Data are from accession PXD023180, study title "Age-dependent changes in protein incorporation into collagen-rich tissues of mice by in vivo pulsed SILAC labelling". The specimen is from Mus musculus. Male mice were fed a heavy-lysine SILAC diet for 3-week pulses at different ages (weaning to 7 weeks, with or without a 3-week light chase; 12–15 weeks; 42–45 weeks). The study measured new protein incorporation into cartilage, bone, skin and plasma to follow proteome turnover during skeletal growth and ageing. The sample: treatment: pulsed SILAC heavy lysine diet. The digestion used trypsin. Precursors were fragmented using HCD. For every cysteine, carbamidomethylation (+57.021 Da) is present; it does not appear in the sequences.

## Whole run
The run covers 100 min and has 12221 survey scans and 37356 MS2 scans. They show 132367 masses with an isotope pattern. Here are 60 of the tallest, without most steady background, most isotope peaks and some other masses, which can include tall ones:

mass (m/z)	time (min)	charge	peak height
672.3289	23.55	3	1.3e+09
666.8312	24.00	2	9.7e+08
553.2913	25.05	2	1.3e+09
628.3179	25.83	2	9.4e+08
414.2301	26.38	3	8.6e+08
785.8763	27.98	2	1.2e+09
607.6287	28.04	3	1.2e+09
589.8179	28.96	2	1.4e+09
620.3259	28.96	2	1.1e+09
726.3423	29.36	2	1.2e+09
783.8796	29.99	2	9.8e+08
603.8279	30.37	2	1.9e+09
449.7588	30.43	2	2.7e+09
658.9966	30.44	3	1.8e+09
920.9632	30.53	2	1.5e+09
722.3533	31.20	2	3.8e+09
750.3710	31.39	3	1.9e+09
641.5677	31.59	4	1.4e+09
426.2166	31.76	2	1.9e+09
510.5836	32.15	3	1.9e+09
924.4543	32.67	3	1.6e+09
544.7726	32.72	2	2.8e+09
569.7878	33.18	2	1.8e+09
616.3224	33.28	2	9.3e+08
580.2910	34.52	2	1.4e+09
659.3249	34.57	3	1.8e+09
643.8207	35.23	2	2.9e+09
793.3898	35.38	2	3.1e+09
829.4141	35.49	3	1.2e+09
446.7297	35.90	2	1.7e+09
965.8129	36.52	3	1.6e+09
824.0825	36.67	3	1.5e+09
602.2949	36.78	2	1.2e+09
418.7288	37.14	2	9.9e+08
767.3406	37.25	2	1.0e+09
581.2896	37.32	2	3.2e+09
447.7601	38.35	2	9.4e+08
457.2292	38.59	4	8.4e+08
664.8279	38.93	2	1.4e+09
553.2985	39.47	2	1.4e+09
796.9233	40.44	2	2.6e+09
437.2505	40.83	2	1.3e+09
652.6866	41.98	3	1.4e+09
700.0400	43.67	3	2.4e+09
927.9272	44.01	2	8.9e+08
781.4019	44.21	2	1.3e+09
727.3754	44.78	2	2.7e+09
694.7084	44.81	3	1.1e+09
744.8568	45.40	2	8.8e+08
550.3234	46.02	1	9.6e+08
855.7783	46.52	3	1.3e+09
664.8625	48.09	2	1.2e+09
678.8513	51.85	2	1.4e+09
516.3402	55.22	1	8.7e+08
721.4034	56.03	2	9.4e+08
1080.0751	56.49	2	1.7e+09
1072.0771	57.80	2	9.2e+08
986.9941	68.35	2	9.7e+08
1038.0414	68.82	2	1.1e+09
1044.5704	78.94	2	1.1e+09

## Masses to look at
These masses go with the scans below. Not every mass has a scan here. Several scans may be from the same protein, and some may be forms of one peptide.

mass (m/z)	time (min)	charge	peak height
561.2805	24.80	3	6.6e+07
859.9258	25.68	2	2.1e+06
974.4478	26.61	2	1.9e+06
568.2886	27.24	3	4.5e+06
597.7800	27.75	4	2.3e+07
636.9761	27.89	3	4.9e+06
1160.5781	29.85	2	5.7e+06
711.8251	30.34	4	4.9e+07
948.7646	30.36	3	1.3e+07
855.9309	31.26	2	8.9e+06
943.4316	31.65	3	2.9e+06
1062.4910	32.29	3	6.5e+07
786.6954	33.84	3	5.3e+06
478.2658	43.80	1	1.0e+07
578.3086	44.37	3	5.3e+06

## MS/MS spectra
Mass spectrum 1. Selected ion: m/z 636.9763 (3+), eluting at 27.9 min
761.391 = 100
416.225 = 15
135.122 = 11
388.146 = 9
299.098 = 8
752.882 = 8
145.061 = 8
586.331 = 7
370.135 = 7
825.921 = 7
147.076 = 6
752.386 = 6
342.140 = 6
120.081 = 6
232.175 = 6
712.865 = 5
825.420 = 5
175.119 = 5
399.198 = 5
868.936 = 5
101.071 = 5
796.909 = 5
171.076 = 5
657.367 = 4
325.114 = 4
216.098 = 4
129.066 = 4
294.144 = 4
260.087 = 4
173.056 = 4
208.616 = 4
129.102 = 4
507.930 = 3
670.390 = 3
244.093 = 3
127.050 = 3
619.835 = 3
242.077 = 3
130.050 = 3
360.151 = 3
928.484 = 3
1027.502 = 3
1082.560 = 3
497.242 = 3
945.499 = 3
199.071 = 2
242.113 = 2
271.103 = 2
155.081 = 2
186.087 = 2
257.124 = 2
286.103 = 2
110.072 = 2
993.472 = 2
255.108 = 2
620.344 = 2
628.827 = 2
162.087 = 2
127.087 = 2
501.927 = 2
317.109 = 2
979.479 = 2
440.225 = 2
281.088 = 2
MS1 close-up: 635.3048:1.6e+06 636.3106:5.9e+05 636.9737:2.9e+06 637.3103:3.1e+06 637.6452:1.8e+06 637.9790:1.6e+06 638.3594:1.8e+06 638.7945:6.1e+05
Proposed sequence: GDSGAPGERGPP[Oxidation]GTAGIP[Oxidation]GAR
Chance of being right: 0.70
Runners-up: n/a
Fragment annotation:
int GA-CO	101.071
int PG-CO	127.087
int GA	129.066
a2+	145.061
int PG	155.081
int P[Oxidation]G	171.076
b2+	173.056
y1+	175.119
y4++	208.616
int SGA	216.098
b3-H2O+	242.077
int P[Oxidation]GA	242.113
b3+	260.087
b4-H2O+	299.098
b4+	317.109
a5+	360.151
b5-H2O+	370.135
b5+	388.146
y4-NH3+	399.198
y4+	416.225
int PGER	440.225
y6+	586.331
y13++	619.835
y7+	657.367
y15++	712.865
y16-H2O++	752.386
y16-NH3++	752.882
y16++	761.391
y17++	796.909
y18++	825.420
y18++ iso1	825.921
y19++	868.936
y10+	928.484
y12+	1082.560

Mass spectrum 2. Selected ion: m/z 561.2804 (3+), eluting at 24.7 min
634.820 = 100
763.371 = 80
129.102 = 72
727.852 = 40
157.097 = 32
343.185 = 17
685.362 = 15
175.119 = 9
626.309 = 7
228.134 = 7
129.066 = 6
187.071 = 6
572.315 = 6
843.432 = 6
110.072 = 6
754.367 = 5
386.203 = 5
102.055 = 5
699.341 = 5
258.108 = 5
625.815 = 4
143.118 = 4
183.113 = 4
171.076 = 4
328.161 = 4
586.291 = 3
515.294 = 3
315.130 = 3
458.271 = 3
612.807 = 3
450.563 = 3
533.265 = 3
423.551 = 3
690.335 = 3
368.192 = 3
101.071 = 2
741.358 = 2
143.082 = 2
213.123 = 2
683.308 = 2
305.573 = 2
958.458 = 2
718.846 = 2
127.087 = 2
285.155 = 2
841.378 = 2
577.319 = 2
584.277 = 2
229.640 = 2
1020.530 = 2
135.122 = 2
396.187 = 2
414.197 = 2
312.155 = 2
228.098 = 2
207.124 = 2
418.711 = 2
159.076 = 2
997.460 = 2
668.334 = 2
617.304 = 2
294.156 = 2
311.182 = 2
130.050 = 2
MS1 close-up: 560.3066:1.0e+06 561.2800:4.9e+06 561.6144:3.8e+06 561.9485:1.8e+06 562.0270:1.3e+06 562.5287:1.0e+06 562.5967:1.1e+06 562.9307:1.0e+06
Proposed sequence: GVAGEPGRDGTP[Oxidation]GGP[Oxidation]GIR
Chance of being right: 0.75
Runners-up: n/a
Fragment annotation:
int AG-CO	101.071
imm(E)	102.055
int AG	129.066
a2+	129.102
int P[Oxidation]G-CO	143.082
b2+	157.097
int GT	159.076
int P[Oxidation]G	171.076
y1+	175.119
int GE	187.071
int P[Oxidation]GG	228.098
b3+	228.134
y4++	229.640
int AGE	258.108
b4+	285.155
int PGR	311.182
y7++	343.185
a5+	386.203
b5-H2O+	396.187
b5+	414.197
y4+	458.271
y5+	515.294
y6+	572.315
b13++	584.277
y12++	586.291
y13-H2O++	625.815
y13-NH3++	626.309
y13++	634.820
y7-NH3+	668.334
y7+	685.362
y14-H2O++	690.335
y14++	699.341
y15-H2O++	718.846
y15++	727.852
b17++	754.367
y16++	763.371
y9+	843.432
y10+	958.458

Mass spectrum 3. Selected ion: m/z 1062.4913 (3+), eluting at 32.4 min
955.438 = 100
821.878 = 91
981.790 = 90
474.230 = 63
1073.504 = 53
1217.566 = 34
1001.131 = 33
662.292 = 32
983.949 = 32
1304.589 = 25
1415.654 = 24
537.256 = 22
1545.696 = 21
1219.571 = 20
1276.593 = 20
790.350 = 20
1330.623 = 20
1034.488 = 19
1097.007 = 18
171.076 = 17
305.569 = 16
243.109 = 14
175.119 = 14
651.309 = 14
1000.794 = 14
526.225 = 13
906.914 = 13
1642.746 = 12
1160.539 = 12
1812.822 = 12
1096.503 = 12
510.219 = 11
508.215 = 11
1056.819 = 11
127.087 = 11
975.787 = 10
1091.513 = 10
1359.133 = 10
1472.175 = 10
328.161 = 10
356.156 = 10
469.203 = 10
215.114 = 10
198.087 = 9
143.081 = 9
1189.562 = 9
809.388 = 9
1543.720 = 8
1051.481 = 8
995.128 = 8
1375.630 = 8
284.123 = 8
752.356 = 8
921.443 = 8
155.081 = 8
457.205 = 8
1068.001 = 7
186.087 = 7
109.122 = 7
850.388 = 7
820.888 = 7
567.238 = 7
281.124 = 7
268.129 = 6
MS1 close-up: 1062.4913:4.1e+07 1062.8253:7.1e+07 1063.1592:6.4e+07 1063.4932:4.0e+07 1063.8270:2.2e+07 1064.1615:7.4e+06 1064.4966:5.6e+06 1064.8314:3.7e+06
Proposed sequence: GGAGP[Oxidation]P[Oxidation]GPEGGKGPAGPP[Oxidation]GPP[Oxidation]GASGSP[Oxidation]GLQGMP[Oxidation]GER
Chance of being right: 0.75
Runners-up: n/a
Fragment annotation:
int GP-CO	127.087
int GP[Oxidation]-CO	143.081
int GP	155.081
int GP[Oxidation]	171.076
y1+	175.119
b3+	186.087
a4+	215.114
b4+	243.109
int P[Oxidation]GP	268.129
int GP[Oxidation]P[Oxidation]	284.123
a5+	328.161
b5+	356.156
y4-NH3+	457.205
b6+	469.203
y4+	474.230
b7-H2O+	508.215
int P[Oxidation]P[Oxidation]GPE	510.219
b7+	526.225
y10++	537.256
int P[Oxidation]P[Oxidation]GPEG	567.238
y6+	662.292
y7+	790.350
b20++	820.888
y17++	821.878
y18++	850.388
y19++	906.914
y20++	955.438
y21++	983.949
y33+++	1000.794
y33+++ iso1	1001.131
b13+	1051.481
precursor-NH3+++	1056.819
y23++	1068.001
y10+	1073.504
y24++	1096.503
y24++ iso1	1097.007
y11+	1160.539
b29-H2O++	1189.562
y12+	1217.566
b15+	1219.571
b16+	1276.593
y13+	1304.589
y29++	1330.623
y30++	1359.133
y14+	1375.630
y31++	1415.654
y32++	1472.175
b19+	1543.720
y16+	1545.696
y17+	1642.746
y19+	1812.822

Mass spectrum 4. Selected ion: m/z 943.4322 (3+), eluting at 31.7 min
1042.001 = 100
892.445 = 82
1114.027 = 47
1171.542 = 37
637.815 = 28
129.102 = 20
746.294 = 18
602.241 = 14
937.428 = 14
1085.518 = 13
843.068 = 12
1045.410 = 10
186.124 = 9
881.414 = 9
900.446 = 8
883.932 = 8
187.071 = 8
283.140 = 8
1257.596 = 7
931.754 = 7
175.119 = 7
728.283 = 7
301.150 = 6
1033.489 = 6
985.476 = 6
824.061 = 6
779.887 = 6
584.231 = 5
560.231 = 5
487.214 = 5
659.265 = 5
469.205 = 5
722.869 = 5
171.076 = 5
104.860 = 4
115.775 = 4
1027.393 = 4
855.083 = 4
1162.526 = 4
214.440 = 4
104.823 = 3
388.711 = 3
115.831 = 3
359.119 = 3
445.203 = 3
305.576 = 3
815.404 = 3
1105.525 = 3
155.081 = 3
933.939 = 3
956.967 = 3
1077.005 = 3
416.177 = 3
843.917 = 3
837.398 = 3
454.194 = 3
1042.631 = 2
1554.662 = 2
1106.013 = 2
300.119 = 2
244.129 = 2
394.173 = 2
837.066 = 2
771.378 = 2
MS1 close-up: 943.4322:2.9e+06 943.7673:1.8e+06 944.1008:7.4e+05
Proposed sequence: GEDGKDGSP[Oxidation]GEPGANGLP[Oxidation]GAAGERGPSGFR
Chance of being right: 0.75
Runners-up: n/a
Fragment annotation:
int PG	155.081
int P[Oxidation]G	171.076
y1+	175.119
int GK	186.124
b2+	187.071
int KD	244.129
int P[Oxidation]GE	300.119
int DGK	301.150
b4+	359.119
y7++	388.711
int DGKD	416.177
int P[Oxidation]GEPG	454.194
b5-H2O+	469.205
b5+	487.214
b6-H2O+	584.231
b6+	602.241
y13++	637.815
b7+	659.265
y15++	722.869
b8-H2O+	728.283
b8+	746.294
y16-NH3++	771.378
y16++	779.887
y17++	815.404
y27+++	843.068
y18++	843.917
y28+++	881.414
y19-NH3++	883.932
y19++	892.445
precursor-H2O+++	937.428
y20++	956.967
y21++	985.476
b11-H2O+	1027.393
y22-NH3++	1033.489
y22++	1042.001
b11+	1045.410
y23-NH3++	1077.005
y23++	1085.518
y24++	1114.027
y25-H2O++	1162.526
y25++	1171.542
y13-NH3+	1257.596
b17+	1554.662

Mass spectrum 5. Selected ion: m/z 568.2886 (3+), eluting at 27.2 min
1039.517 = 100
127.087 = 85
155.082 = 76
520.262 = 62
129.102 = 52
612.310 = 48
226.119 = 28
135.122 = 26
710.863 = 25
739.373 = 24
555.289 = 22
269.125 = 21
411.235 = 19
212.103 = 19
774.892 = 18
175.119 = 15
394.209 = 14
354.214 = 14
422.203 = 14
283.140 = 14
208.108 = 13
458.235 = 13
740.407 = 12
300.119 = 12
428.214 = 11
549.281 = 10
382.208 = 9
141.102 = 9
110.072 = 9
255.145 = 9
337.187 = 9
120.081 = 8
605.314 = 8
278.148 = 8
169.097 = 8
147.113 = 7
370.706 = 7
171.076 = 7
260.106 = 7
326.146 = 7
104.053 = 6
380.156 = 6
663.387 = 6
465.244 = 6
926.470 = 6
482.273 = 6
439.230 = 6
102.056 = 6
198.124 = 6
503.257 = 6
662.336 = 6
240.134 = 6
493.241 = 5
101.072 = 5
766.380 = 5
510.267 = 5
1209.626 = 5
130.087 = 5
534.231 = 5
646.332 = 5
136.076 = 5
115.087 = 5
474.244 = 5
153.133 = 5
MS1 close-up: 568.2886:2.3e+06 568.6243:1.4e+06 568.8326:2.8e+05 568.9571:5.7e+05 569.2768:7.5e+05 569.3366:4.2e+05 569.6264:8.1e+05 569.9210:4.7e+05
Proposed sequence: GPAGPNGIP[Oxidation]GEKGPPGER
Chance of being right: 0.90
Runners-up: n/a
Fragment annotation:
imm(E)	102.056
a2+	127.087
int PA-CO	141.102
b2+	155.082
int PA	169.097
int P[Oxidation]G	171.076
y1+	175.119
a3+	198.124
b3-H2O+	208.108
int PN	212.103
b3+	226.119
a4+	255.145
int GPN	269.125
y5++	278.148
b4+	283.140
int P[Oxidation]GE	300.119
int GPNG	326.146
y7++	370.706
int PNGI	382.208
int P[Oxidation]GEK	428.214
y4+	458.235
y10++	520.262
b7-NH3+	534.231
y17+++	549.281
y5+	555.289
y12++	605.314
y6+	612.310
b8-H2O+	646.332
y13++	662.336
y14++	710.863
y15++	739.373
y7+	740.407
y16-NH3++	766.380
y16++	774.892
y9+	926.470
y10+	1039.517
y12+	1209.626

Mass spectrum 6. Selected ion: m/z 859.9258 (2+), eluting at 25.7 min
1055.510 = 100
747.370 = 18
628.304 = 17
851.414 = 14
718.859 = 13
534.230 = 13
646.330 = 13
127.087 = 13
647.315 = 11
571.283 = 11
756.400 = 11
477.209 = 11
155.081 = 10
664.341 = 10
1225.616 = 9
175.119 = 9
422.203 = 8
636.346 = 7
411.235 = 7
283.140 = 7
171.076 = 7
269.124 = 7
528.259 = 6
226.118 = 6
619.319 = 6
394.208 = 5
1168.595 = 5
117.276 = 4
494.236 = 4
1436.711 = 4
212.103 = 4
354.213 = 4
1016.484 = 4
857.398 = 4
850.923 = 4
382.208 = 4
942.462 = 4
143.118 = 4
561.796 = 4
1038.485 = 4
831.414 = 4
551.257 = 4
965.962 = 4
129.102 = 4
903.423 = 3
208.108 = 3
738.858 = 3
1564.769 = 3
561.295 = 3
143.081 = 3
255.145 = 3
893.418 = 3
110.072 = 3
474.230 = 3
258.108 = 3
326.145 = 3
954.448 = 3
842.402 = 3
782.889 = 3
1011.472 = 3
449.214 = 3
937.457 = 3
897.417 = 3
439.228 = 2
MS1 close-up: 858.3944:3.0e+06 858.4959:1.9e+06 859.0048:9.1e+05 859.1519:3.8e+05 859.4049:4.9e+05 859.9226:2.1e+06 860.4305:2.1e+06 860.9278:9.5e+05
Compared with scan 5, the neutral mass is about 15.99 Da heavier. Shared peaks include that scan's b2+, b3+, b4+ and y1+. Shifted by that mass: scan 5's y4+ to 474.230, y5+ to 571.283, y6+ to 628.304, y7+ to 756.400, y9+ to 942.462.
Proposed sequence: GPAGPNGIP[Oxidation]GEKGPP[Oxidation]GER
Chance of being right: 0.75
Runners-up: n/a
Fragment annotation:
a2+	127.087
int P[Oxidation]G-CO	143.081
b2+	155.081
int P[Oxidation]G	171.076
y1+	175.119
b3-H2O+	208.108
int PN	212.103
b3+	226.118
a4+	255.145
int GPN	269.124
b4+	283.140
int GPNG	326.145
int PNGI	382.208
y4+	474.230
b6-NH3+	477.209
b6+	494.236
y10++	528.259
b7-NH3+	534.230
b7+	551.257
y5+	571.283
y6+	628.304
a8+	636.346
b8-H2O+	646.330
b8-NH3+	647.315
b8+	664.341
y14++	718.859
y15-NH3++	738.858
y15++	747.370
y7+	756.400
y16++	782.889
y17++	831.414
precursor-H2O++	850.923
precursor-NH3++	851.414
y9+	942.462
y10-NH3+	1038.485
y10+	1055.510
y11+	1168.595
y12+	1225.616
y14+	1436.711
y16+	1564.769

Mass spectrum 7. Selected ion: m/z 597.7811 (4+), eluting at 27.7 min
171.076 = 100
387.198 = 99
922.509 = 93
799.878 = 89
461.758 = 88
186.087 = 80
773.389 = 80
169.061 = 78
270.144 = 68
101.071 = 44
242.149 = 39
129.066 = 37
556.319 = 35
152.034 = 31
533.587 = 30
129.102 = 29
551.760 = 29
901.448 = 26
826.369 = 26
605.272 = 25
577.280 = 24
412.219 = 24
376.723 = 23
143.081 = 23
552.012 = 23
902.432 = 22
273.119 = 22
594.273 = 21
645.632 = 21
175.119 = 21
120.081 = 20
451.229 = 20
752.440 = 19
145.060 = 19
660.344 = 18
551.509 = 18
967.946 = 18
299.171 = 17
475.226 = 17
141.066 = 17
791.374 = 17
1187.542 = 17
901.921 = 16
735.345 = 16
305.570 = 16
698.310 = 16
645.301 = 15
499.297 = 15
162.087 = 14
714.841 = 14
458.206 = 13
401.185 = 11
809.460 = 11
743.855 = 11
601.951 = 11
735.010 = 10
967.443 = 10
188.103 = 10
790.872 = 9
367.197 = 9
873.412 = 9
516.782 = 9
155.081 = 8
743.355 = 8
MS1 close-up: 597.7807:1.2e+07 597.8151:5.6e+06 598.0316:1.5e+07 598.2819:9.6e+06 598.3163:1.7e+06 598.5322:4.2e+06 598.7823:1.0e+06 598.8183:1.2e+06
Proposed sequence: GQP[Oxidation]GVMGFP[Oxidation]GP[Oxidation]KGNDGAP[Oxidation]GKNGER
Chance of being right: 0.70
Runners-up: n/a
Fragment annotation:
imm(Q)	101.071
imm(F)	120.081
int GA	129.066
int P[Oxidation]G-CO	143.081
b2-NH3+	169.061
int P[Oxidation]G	171.076
y1+	175.119
b2+	186.087
int P[Oxidation]K	242.149
int P[Oxidation]GV	270.144
int GP[Oxidation]K	299.171
y7++	387.198
int P[Oxidation]GVM	401.185
int P[Oxidation]GP[Oxidation]K	412.219
y9++	451.229
int P[Oxidation]GVMG	458.206
y4+	475.226
y16+++	533.587
y22++++	551.509
y22++++ iso1	551.760
y22++++ iso2	552.012
y12++	594.273
int P[Oxidation]GVMGF	605.272
y19+++	645.301
y19+++ iso1	645.632
y6+	660.344
y14++	714.841
y22+++	735.010
y22+++ iso1	735.345
y15++	743.355
y15++ iso1	743.855
y7+	773.389
y16-H2O++	790.872
y16-H2O++ iso1	791.374
y16++	799.878
y17++	873.412
y9+	901.448
y18++	901.921
y19++	967.443
y19++ iso1	967.946
y12+	1187.542

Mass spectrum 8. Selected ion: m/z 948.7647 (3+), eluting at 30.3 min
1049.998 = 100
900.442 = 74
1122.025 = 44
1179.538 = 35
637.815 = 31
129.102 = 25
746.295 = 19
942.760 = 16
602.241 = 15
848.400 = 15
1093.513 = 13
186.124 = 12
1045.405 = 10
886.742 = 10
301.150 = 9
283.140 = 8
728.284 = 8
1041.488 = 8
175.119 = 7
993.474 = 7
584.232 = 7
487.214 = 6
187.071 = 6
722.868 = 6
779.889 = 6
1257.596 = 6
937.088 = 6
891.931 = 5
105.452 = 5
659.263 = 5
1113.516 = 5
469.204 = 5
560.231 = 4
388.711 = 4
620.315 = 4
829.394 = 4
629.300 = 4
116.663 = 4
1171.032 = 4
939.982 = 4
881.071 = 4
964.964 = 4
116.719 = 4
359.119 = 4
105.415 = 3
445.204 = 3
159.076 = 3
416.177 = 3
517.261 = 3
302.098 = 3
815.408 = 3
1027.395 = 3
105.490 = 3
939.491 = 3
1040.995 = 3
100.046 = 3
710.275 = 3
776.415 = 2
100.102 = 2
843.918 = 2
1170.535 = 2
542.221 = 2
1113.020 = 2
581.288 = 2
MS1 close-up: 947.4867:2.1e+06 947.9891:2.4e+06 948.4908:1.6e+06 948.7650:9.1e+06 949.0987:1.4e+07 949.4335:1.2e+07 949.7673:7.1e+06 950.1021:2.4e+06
Proposed sequence: GEDGKDGSP[Oxidation]GEP[Oxidation]GANGLP[Oxidation]GAAGERGPSGFR
Chance of being right: 0.90
Runners-up: n/a
Fragment annotation:
a2+	159.076
y1+	175.119
int GK	186.124
b2+	187.071
int DGK	301.150
b3+	302.098
b4+	359.119
y7++	388.711
int DGKD	416.177
b5-H2O+	469.204
b5+	487.214
y10++	517.261
y12++	581.288
b6-H2O+	584.232
b6+	602.241
y6+	620.315
y13-NH3++	629.300
y13++	637.815
b7+	659.263
y15++	722.868
b8-H2O+	728.284
b8+	746.295
y7+	776.415
y16++	779.889
y17++	815.408
y18++	843.918
y27+++	848.400
y28+++	886.742
y19-NH3++	891.931
y19++	900.442
precursor-H2O+++	942.760
y20++	964.964
y21++	993.474
b11-H2O+	1027.395
y22-H2O++	1040.995
y22-NH3++	1041.488
b11+	1045.405
y22++	1049.998
y23++	1093.513
y24-H2O++	1113.020
y24-NH3++	1113.516
y24++	1122.025
y25-H2O++	1170.535
y25-NH3++	1171.032
y25++	1179.538
y13-NH3+	1257.596

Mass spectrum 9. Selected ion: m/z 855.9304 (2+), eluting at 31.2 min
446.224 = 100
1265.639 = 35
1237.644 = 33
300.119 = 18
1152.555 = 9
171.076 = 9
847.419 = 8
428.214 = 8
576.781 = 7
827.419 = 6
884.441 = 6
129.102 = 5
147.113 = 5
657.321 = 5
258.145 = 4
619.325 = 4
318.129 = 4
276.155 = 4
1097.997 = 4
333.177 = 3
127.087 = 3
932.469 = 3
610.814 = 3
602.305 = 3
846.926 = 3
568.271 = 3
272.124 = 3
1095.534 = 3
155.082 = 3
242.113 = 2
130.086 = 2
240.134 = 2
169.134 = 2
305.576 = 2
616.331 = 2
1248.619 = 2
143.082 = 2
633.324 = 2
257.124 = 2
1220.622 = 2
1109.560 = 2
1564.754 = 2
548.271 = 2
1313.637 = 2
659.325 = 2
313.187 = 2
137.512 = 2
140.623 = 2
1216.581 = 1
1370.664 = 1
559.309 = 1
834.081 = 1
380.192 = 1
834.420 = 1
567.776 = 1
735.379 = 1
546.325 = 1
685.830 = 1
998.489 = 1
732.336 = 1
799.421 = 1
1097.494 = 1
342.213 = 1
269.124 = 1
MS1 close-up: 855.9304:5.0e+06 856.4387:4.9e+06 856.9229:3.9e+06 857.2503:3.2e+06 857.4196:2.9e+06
Proposed sequence: GPSGFRGPAGPNGIP[Oxidation]GEK
Chance of being right: 0.80
Runners-up: GPSGRFGPAGPNGIP[Oxidation]GEK [0.10]
Fragment annotation (top candidate):
a2+	127.087
y1-H2O+	129.102
y1-NH3+	130.086
int P[Oxidation]G-CO	143.082
y1+	147.113
b2+	155.082
int P[Oxidation]G	171.076
b3+	242.113
y2-H2O+	258.145
int GPN	269.124
y2+	276.155
int P[Oxidation]GE	300.119
y3+	333.177
y4-H2O+	428.214
y4+	446.224
b12++	548.271
y5+	559.309
b13-H2O++	567.776
b13-NH3++	568.271
b13++	576.781
b6+	602.305
y6+	616.331
b14++	633.324
b7+	659.325
y15++	735.379
a9+	799.421
b9+	827.419
precursor-H2O++	846.926
precursor-NH3++	847.419
b10+	884.441
b12+	1095.534
y12+	1109.560
b13+	1152.555
a14+	1237.644
b14-NH3+	1248.619
b14+	1265.639
b17+	1564.754

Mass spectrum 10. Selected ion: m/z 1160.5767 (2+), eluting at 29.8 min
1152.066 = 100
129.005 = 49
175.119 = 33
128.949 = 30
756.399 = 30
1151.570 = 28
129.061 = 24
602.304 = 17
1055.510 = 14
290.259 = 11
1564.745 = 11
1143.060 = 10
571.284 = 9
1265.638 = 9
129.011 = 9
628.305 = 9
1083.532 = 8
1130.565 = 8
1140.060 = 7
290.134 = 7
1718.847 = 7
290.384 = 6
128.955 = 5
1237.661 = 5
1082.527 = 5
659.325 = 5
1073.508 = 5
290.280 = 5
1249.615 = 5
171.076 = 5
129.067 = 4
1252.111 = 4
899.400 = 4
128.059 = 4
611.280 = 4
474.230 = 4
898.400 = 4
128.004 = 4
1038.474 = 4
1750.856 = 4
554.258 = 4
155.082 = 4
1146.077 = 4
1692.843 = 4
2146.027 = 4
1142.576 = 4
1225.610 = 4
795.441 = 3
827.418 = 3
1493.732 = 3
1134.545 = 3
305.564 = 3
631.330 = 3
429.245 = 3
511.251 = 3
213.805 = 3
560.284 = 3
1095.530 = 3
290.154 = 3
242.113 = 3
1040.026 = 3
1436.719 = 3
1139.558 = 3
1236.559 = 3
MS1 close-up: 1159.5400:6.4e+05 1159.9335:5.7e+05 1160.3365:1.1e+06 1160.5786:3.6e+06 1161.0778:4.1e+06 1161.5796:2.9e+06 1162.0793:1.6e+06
Relative to scan 5, the neutral mass is about 617.29 Da heavier. Recurring here: scan 5's b2+ and y1+. Shifted by that mass, divided by the ion's charge: that scan's y16++ to 1083.532 (y22++ here).
Proposed sequence: GPSGFRGPAGPNGIP[Oxidation]GEKGPP[Oxidation]GER
Chance of being right: 0.70
Runners-up: n/a
Fragment annotation:
int AG	129.067
b2+	155.082
int P[Oxidation]G	171.076
y1+	175.119
b3+	242.113
y4+	474.230
y5-NH3+	554.258
y5+	571.284
b6+	602.304
y6-NH3+	611.280
y6+	628.305
a7+	631.330
b7+	659.325
y7+	756.399
b9+	827.418
y21++	1040.026
y10+	1055.510
y22++	1083.532
b12+	1095.530
b13-H2O+	1134.545
precursor-H2O++	1151.570
precursor-NH3++	1152.066
y12+	1225.610
b14+	1265.638
y14+	1436.719
y15+	1493.732
b17+	1564.745
b18+	1692.843
y18+	1718.847
b23+	2146.027

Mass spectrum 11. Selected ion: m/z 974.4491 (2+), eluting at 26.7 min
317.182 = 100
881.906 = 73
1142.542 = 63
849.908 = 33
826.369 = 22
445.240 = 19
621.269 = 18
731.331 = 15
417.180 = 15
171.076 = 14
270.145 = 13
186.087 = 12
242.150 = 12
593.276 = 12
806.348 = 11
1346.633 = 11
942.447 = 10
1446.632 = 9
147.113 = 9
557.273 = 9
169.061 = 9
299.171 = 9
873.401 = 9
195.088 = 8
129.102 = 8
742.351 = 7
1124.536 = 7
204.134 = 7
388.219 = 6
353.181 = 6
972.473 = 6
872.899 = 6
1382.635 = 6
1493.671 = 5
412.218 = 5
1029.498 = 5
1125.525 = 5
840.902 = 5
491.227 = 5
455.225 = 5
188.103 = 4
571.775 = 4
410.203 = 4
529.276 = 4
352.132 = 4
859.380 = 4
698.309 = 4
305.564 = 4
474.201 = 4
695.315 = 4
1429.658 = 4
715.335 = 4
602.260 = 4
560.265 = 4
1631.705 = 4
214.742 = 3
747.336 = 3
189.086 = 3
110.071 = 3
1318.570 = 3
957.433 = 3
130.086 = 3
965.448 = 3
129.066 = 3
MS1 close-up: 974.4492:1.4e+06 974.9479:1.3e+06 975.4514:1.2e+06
Proposed sequence: GQP[Oxidation]GVM[Oxidation]GFP[Oxidation]GP[Oxidation]KGNDGAP[Oxidation]GK
Chance of being right: 0.70
Runners-up: n/a
Fragment annotation:
int GA	129.066
y1-H2O+	129.102
y1-NH3+	130.086
y1+	147.113
b2-NH3+	169.061
int P[Oxidation]G	171.076
b2+	186.087
y2+	204.134
int P[Oxidation]K	242.150
int P[Oxidation]GV	270.145
y3-H2O+	299.171
y3+	317.182
int M[Oxidation]GF	352.132
y4+	388.219
int P[Oxidation]GP[Oxidation]K	412.218
int P[Oxidation]GVM[Oxidation]	417.180
y5+	445.240
b5+	455.225
int P[Oxidation]GVM[Oxidation]G	474.201
y6+	560.265
y12++	571.775
b6+	602.260
int P[Oxidation]GVM[Oxidation]GF	621.269
y15-CH4SO++	715.335
y8+	731.331
b8-CH4SO+	742.351
y15++	747.336
b8+	806.348
y18-CH4SO++	849.908
y18-NH3++	873.401
y18++	881.906
precursor-CH4SO++	942.447
precursor-H2O++	965.448
y10+	972.473
y11+	1029.498
y12-H2O+	1124.536
y12-NH3+	1125.525
y12+	1142.542
y14+	1346.633
y15+	1493.671
b17+	1631.705

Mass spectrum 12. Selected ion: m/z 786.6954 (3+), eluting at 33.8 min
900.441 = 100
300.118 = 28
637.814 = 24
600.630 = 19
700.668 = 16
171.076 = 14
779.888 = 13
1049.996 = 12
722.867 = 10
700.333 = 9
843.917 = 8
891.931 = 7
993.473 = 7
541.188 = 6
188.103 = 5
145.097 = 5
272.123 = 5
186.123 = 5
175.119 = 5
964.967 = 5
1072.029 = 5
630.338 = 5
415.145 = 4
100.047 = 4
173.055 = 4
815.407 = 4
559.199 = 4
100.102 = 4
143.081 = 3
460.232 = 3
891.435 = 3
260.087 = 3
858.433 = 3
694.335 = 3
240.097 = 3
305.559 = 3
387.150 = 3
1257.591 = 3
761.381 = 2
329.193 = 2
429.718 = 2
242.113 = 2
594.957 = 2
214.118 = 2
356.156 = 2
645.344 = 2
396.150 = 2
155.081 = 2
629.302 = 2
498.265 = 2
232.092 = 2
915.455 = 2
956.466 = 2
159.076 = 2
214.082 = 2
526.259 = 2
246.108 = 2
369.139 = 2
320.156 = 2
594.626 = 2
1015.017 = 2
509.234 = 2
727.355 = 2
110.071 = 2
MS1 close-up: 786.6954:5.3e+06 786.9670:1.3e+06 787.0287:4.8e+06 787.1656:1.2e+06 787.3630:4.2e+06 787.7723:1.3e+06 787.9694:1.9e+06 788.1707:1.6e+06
Proposed sequence: DGSP[Oxidation]GEP[Oxidation]GANGLP[Oxidation]GAAGERGPSGFR
Chance of being right: 0.35
Runners-up: n/a
Fragment annotation:
int AA	143.081
int GP	155.081
int P[Oxidation]G	171.076
b2+	173.055
y1+	175.119
a3+	232.092
int P[Oxidation]GA	242.113
b3+	260.087
int P[Oxidation]GE	300.118
int P[Oxidation]GAN	356.156
int SP[Oxidation]GE	387.150
int P[Oxidation]GANGL	526.259
b6-H2O+	541.188
b6+	559.199
y13-NH3++	629.302
y13++	637.814
y22+++	700.333
y22+++ iso1	700.668
y15++	722.867
y16++	779.888
y17++	815.407
y18++	843.917
y19-H2O++	891.435
y19-NH3++	891.931
y19++	900.441
y20++	964.967
y21++	993.473
y22++	1049.996
y13-NH3+	1257.591

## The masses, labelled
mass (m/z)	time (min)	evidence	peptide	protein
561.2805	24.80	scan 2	GVAGEPGRDGTP[Oxidation]GGP[Oxidation]GIR (uncertain)	Col3a1, if the peptide is right
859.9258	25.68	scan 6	GPAGPNGIP[Oxidation]GEKGPP[Oxidation]GER (uncertain)	Col3a1, if the peptide is right
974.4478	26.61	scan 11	GQP[Oxidation]GVM[Oxidation]GFP[Oxidation]GP[Oxidation]KGNDGAP[Oxidation]GK (uncertain)	Col3a1, if the peptide is right
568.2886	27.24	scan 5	GPAGPNGIP[Oxidation]GEKGPPGER	Col3a1
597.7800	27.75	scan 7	GQP[Oxidation]GVMGFP[Oxidation]GP[Oxidation]KGNDGAP[Oxidation]GKNGER (uncertain)	Col3a1, if the peptide is right
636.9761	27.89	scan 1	GDSGAPGERGPP[Oxidation]GTAGIP[Oxidation]GAR (uncertain)	Col3a1, if the peptide is right
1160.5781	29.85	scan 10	GPSGFRGPAGPNGIP[Oxidation]GEKGPP[Oxidation]GER (uncertain)	Col3a1, if the peptide is right
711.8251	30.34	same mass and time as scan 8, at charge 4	GEDGKDGSP[Oxidation]GEP[Oxidation]GANGLP[Oxidation]GAAGERGPSGFR	Col3a1
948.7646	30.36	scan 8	GEDGKDGSP[Oxidation]GEP[Oxidation]GANGLP[Oxidation]GAAGERGPSGFR	Col3a1
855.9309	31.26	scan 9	GPSGFRGPAGPNGIP[Oxidation]GEK (uncertain)	Col3a1, if the peptide is right
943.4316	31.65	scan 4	GEDGKDGSP[Oxidation]GEPGANGLP[Oxidation]GAAGERGPSGFR (uncertain)	Col3a1, if the peptide is right
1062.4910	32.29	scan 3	GGAGP[Oxidation]P[Oxidation]GPEGGKGPAGPP[Oxidation]GPP[Oxidation]GASGSP[Oxidation]GLQGMP[Oxidation]GER (uncertain)	Col3a1, if the peptide is right
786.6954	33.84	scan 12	DGSP[Oxidation]GEP[Oxidation]GANGLP[Oxidation]GAAGERGPSGFR (only a guess)	Col3a1, if the peptide is right
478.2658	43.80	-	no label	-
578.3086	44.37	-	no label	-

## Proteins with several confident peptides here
- Scans 5 and 8: 2 peptides of Collagen alpha-1(III) chain (Col3a1, P08121). These scans cover residues 461-508 of its 1464 residues. Scans 1, 2, 3, 4, 6, 7, 9, 10, 11 and 12 may belong here too.